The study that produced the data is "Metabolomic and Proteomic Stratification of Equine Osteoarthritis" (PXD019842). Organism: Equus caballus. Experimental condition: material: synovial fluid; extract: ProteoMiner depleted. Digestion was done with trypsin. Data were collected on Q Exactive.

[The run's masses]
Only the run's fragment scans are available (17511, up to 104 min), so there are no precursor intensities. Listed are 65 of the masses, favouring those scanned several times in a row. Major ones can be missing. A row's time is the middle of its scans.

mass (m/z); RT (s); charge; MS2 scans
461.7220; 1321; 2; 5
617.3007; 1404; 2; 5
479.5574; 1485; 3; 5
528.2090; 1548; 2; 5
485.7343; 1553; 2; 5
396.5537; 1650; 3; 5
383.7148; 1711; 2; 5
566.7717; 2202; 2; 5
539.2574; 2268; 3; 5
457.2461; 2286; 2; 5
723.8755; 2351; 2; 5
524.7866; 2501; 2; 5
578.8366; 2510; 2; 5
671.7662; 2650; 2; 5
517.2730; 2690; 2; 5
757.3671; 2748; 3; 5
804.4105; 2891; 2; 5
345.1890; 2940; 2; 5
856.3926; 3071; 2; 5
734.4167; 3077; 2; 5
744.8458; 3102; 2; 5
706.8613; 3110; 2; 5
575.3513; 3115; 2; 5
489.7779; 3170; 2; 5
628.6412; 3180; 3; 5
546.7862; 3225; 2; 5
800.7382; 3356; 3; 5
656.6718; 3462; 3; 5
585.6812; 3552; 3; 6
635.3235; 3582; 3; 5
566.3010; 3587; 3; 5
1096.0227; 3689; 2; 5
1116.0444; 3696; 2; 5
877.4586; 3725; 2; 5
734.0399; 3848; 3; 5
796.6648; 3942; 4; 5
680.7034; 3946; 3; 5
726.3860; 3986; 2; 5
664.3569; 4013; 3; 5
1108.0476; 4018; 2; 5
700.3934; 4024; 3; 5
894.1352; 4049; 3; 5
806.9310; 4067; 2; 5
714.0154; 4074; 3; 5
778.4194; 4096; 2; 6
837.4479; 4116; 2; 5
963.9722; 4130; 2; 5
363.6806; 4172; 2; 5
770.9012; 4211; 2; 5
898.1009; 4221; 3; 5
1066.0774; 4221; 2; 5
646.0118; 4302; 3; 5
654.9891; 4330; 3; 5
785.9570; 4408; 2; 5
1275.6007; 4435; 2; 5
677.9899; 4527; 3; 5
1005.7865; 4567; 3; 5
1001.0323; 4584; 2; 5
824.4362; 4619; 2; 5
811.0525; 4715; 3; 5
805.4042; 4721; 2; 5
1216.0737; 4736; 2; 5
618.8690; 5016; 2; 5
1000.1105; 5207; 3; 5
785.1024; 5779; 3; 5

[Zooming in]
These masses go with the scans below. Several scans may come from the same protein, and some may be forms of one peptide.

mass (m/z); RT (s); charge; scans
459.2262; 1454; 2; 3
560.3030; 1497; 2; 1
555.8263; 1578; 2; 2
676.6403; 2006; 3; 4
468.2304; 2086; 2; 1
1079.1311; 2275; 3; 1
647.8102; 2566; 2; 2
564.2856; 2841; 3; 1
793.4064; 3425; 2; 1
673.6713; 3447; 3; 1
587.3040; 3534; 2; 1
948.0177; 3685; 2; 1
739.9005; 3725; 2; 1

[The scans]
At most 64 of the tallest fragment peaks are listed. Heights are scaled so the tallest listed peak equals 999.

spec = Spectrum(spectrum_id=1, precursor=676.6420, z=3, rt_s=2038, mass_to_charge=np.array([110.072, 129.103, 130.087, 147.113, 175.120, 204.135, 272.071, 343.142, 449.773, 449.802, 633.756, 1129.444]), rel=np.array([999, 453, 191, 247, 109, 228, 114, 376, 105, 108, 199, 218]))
Sequence: C[Pyro-carbamidomethyl]QEPC[Carbamidomethyl]RDTVHIQDTTGK
Certainty: low, 40%
Matched peaks: 147.11 (y1); 204.14 (y2); 272.07 (b2); 1129.44 (b9); 633.76 (b10++); 129.10 (y1-H2O); 130.09 (y1-NH3); 110.07 (H immonium)

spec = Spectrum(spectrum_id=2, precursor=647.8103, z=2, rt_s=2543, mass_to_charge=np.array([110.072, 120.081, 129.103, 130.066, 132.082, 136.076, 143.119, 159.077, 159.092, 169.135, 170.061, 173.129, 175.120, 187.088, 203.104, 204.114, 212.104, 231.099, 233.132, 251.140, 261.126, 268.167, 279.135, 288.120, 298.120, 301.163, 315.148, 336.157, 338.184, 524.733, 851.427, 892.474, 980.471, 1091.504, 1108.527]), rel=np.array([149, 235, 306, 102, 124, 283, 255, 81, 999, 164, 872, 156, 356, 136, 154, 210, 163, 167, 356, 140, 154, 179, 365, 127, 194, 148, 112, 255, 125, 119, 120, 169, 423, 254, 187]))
Sequence: WQEE[Carbamidomethyl]VEVYR
Certainty: low, 40%
Lower-ranked matches: WQEEVE[Carbamidomethyl]VYR, very low, 30%
Matched peaks (best match): 175.12 (y1); 338.18 (y2); 851.43 (y6); 980.47 (y7); 1108.53 (y8); 315.15 (b2); 1091.50 (y8-NH3); 298.12 (b2-NH3); 136.08 (Y immonium); 159.09 (W immonium)

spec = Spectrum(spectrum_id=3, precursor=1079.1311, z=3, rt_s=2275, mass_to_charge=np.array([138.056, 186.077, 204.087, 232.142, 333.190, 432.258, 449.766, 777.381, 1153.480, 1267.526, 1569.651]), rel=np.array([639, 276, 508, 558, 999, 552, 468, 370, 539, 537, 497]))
Sequence: EGETTQTYTEANQAAASSQNSC[Carbamidomethyl]EESEVTGR
Certainty: low, 60%
Matched peaks: 232.14 (y2); 333.19 (y3); 432.26 (y4); 777.38 (y7); 1153.48 (y10); 1267.53 (y11); 1569.65 (y14)

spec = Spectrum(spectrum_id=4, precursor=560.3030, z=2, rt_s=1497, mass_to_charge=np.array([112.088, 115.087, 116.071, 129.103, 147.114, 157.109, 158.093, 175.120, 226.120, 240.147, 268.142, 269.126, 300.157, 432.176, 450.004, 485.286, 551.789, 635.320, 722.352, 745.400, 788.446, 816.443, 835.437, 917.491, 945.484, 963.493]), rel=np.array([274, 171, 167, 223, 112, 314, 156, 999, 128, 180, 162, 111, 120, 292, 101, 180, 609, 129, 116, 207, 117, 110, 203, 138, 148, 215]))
Sequence: RQLSPYAER
Certainty: high, 99%
Matched peaks: 175.12 (y1); 635.32 (y5); 722.35 (y6); 835.44 (y7); 963.49 (y8); 485.29 (b4); 745.40 (b6); 816.44 (b7); 945.48 (b8); 157.11 (y1-H2O); 158.09 (y1-NH3); 268.14 (b2-NH3); 788.45 (a7); 917.49 (a8); 551.79 (prec-NH3++); 112.09 (R-NH3 immonium)

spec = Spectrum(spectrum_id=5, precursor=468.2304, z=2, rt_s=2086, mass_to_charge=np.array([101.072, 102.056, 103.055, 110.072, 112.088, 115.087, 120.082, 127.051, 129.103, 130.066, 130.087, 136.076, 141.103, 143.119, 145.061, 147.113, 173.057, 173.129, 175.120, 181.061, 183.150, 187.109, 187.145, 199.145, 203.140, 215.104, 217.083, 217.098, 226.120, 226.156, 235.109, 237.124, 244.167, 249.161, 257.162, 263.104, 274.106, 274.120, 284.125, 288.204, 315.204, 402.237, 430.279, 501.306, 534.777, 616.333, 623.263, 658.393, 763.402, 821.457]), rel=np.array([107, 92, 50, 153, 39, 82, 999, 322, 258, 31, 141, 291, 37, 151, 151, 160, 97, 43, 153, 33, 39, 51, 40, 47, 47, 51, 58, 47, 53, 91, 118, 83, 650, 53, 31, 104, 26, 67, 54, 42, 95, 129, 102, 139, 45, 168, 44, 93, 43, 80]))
Sequence: GDFDVSAPK
Certainty: high, 99%
Matched peaks: 147.11 (y1); 244.17 (y2); 315.20 (y3); 402.24 (y4); 501.31 (y5); 616.33 (y6); 763.40 (y7); 173.06 (b2); 129.10 (y1-H2O); 130.09 (y1-NH3); 226.16 (y2-H2O); 145.06 (a2); 187.11 (internal VS); 215.10 (internal DV); 235.11 (internal DF-CO); 263.10 (internal DF); 120.08 (F immonium)

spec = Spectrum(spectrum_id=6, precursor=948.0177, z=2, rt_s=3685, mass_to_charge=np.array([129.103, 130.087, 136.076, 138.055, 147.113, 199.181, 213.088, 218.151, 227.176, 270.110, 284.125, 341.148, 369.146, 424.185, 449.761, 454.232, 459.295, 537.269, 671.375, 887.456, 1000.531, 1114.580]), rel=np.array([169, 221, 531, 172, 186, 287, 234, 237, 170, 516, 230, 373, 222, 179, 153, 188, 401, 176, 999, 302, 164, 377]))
Sequence: LLGPDATINLTDPDGALAK
Certainty: fairly high, 90%
Matched peaks: 147.11 (y1); 218.15 (y2); 459.30 (y5); 671.38 (y7); 887.46 (y9); 1000.53 (y10); 1114.58 (y11); 227.18 (b2); 129.10 (y1-H2O); 130.09 (y1-NH3); 199.18 (a2); 213.09 (internal PD); 270.11 (internal GPD); 284.13 (internal PDA); 341.15 (internal GPDA); 454.23 (internal PDGAL)

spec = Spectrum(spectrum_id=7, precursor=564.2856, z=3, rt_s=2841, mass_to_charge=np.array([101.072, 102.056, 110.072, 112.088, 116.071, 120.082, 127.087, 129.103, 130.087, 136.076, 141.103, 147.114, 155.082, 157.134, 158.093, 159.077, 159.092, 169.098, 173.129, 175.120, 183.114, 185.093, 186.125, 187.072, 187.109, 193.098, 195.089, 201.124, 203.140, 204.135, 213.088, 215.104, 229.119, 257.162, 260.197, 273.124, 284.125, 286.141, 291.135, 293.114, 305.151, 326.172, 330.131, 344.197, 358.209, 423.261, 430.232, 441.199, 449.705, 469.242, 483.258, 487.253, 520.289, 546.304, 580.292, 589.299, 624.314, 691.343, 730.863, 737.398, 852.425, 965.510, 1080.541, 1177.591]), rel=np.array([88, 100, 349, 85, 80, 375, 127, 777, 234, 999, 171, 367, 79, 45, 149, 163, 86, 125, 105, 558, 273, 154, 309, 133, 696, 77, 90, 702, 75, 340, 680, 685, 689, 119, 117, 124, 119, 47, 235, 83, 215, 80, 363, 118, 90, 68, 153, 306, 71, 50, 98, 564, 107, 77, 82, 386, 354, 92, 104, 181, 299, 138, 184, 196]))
Sequence: IDVDAPDIDIHGPEGK
Certainty: high, 99%
Matched peaks: 147.11 (y1); 204.14 (y2); 430.23 (y4); 487.25 (y5); 624.31 (y6); 737.40 (y7); 852.43 (y8); 965.51 (y9); 483.26 (y9++); 1080.54 (y10); 1177.59 (y11); 589.30 (y11++); 229.12 (b2); 129.10 (y1-H2O); 130.09 (y1-NH3); 186.13 (y2-H2O); 187.11 (y2-NH3); 469.24 (y5-H2O); 580.29 (y11-H2O++); 201.12 (a2); 284.13 (internal DAP); 286.14 (internal VDA); 326.17 (internal PDI); 330.13 (internal DVD); 441.20 (internal PDID); 691.34 (internal PDIDIH); 102.06 (E immonium); 110.07 (H immonium)

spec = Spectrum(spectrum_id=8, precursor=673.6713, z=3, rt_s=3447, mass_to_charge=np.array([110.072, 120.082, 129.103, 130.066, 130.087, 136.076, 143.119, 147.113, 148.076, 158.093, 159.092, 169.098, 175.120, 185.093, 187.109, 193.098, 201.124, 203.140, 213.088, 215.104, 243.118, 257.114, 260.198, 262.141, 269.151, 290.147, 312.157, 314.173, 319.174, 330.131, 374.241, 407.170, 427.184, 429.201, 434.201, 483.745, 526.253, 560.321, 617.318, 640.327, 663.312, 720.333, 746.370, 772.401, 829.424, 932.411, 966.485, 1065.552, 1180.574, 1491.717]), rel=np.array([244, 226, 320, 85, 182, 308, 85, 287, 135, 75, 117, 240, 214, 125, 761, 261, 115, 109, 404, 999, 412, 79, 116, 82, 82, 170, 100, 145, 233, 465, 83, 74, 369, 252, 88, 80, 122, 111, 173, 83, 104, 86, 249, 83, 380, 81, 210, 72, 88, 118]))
Sequence: VDVDVPDVDVHGPDWNLK
Certainty: high, 99%
Matched peaks: 147.11 (y1); 260.20 (y2); 374.24 (y3); 560.32 (y4); 772.40 (y6); 829.42 (y7); 966.49 (y8); 483.75 (y8++); 1065.55 (y9); 1180.57 (y10); 640.33 (y11++); 1491.72 (y13); 746.37 (y13++); 215.10 (b2); 314.17 (b3); 429.20 (b4); 129.10 (y1-H2O); 130.09 (y1-NH3); 187.11 (a2); 185.09 (internal PD-CO); 213.09 (internal PD); 312.16 (internal DVP); 330.13 (internal DVD); 407.17 (internal HGPD); 427.18 (internal DVPD); 526.25 (internal PDVDV); 663.31 (internal PDVDVH); 110.07 (H immonium); 159.09 (W immonium)

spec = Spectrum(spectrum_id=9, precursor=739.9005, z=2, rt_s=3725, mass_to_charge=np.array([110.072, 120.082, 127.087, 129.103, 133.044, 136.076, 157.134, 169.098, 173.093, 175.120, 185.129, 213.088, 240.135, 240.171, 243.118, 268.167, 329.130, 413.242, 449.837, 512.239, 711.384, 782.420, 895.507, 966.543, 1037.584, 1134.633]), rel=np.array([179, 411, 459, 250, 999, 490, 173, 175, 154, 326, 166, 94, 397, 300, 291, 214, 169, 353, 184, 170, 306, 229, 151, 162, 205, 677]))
Sequence: ALC[Carbamidomethyl]PAALAPYYLR
Certainty: high, 99%
Matched peaks: 175.12 (y1); 711.38 (y5); 782.42 (y6); 895.51 (y7); 966.54 (y8); 1037.58 (y9); 1134.63 (y10); 185.13 (b2); 157.13 (a2); 240.14 (internal PAA); 329.13 (internal C[Carbamidomethyl]PA); 133.04 (C(cam) immonium); 136.08 (Y immonium)

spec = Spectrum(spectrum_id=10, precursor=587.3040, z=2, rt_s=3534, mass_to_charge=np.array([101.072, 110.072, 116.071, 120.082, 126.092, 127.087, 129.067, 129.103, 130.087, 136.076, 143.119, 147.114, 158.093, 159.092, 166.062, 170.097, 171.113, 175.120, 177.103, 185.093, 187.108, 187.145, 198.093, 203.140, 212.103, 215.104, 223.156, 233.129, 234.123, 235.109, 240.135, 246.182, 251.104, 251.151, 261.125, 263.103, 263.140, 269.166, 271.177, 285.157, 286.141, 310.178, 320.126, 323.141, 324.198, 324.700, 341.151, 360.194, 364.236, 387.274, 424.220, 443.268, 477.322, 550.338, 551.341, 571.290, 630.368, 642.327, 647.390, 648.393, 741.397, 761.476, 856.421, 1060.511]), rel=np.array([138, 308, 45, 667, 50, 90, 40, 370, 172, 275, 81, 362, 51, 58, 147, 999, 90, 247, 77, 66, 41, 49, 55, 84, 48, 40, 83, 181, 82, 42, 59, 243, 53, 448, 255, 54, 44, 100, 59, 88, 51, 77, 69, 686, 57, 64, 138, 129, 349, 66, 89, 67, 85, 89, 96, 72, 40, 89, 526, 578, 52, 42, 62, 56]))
Sequence: IGFDVAFNYK
Certainty: high, 99%
Matched peaks: 147.11 (y1); 310.18 (y2); 424.22 (y3); 571.29 (y4); 642.33 (y5); 741.40 (y6); 856.42 (y7); 1060.51 (y9); 171.11 (b2); 129.10 (y1-H2O); 130.09 (y1-NH3); 143.12 (a2); 286.14 (internal DVA); 320.13 (internal GFD); 120.08 (F immonium); 136.08 (Y immonium)

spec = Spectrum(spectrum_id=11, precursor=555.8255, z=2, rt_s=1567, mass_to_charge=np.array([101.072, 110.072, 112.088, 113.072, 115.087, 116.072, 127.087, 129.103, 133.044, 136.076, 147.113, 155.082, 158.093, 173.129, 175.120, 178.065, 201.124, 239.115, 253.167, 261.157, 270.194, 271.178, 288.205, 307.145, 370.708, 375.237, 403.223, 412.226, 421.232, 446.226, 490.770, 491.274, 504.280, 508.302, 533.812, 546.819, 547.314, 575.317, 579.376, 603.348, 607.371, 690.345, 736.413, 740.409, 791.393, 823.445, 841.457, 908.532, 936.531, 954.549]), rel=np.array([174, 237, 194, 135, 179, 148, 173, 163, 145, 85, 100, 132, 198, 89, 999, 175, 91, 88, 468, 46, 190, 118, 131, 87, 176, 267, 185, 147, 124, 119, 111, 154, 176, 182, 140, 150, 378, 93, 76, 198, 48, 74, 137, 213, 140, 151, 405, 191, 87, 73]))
Sequence: LRTHVESLR
Certainty: high, 99%
Matched peaks: 175.12 (y1); 288.21 (y2); 375.24 (y3); 504.28 (y4); 603.35 (y5); 740.41 (y6); 370.71 (y6++); 841.46 (y7); 421.23 (y7++); 270.19 (b2); 508.30 (b4); 607.37 (b5); 736.41 (b6); 823.45 (b7); 412.23 (b7++); 936.53 (b8); 158.09 (y1-NH3); 271.18 (y2-NH3); 490.77 (y8-NH3++); 253.17 (b2-NH3); 491.27 (b4-NH3); 403.22 (b7-H2O++); 579.38 (a5); 908.53 (a8); 546.82 (prec-H2O++); 547.31 (prec-NH3++); 173.13 (internal SL-CO); 201.12 (internal SL); 239.12 (internal TH); 110.07 (H immonium); 112.09 (R-NH3 immonium)

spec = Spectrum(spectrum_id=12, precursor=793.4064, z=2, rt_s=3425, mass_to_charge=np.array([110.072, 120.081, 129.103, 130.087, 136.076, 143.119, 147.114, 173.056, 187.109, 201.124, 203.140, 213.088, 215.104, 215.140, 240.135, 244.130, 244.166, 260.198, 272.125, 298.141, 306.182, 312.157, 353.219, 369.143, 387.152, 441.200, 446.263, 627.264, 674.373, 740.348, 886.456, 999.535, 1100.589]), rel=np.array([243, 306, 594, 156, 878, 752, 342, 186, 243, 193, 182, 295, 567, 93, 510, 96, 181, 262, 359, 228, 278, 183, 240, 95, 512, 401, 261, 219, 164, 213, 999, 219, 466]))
Sequence: GDVDVTLPDVEGEIK
Certainty: high, 99%
Matched peaks: 147.11 (y1); 260.20 (y2); 446.26 (y4); 674.37 (y6); 886.46 (y8); 999.54 (y9); 1100.59 (y10); 173.06 (b2); 272.13 (b3); 387.15 (b4); 129.10 (y1-H2O); 130.09 (y1-NH3); 369.14 (b4-H2O); 244.13 (a3); 312.16 (internal PDV); 441.20 (internal PDVE); 627.26 (internal PDVEGE)

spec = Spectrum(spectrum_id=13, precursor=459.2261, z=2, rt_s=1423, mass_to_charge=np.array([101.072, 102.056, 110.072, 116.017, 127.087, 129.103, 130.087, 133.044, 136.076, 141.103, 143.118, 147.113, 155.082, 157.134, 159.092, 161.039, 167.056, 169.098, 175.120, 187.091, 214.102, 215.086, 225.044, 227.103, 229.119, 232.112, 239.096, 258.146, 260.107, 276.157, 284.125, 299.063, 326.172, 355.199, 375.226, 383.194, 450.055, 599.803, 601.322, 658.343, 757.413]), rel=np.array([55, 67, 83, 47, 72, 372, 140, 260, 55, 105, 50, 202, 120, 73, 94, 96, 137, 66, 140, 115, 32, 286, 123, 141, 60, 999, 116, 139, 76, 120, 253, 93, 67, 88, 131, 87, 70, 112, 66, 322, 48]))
Sequence: C[Carbamidomethyl]VGPEVEK
Certainty: high, 99%
Matched peaks: 147.11 (y1); 276.16 (y2); 375.23 (y3); 601.32 (y5); 658.34 (y6); 757.41 (y7); 260.11 (b2); 129.10 (y1-H2O); 130.09 (y1-NH3); 258.15 (y2-H2O); 133.04 (a1); 232.11 (a2); 127.09 (internal GP-CO); 155.08 (internal GP); 227.10 (internal PE); 229.12 (internal EV); 284.13 (internal GPE); 326.17 (internal PEV); 383.19 (internal VGPE); 102.06 (E immonium)

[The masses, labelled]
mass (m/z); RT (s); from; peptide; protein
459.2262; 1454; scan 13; C[Carbamidomethyl]VGPEVEK; PGK1
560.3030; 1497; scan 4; RQLSPYAER; APOA4
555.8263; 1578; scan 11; LRTHVESLR; APOA1
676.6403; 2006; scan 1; C[Pyro-carbamidomethyl]QEPC[Carbamidomethyl]RDTVHIQDTTGK (only a guess); FGG, if the peptide is right
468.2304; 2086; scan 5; GDFDVSAPK; AHNAK
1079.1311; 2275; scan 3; EGETTQTYTEANQAAASSQNSC[Carbamidomethyl]EESEVTGR (uncertain); NIBAN1, if the peptide is right
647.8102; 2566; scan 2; WQEE[Carbamidomethyl]VEVYR (only a guess); APOA1, if the peptide is right
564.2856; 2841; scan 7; IDVDAPDIDIHGPEGK; AHNAK
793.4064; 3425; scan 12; GDVDVTLPDVEGEIK; AHNAK
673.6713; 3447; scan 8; VDVDVPDVDVHGPDWNLK; AHNAK
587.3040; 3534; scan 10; IGFDVAFNYK; PTGR1
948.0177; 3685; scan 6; LLGPDATINLTDPDGALAK; DCTN2
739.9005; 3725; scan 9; ALC[Carbamidomethyl]PAALAPYYLR; HSPB6

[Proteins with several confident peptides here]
- Scans 5, 7, 8 and 12: 4 peptides of AHNAK nucleoprotein (AHNAK, A0A3Q2HJF2). These scans cover residues 1236-1253, 1339-1353, 2322-2330 and 3249-3264 of its 5885 residues.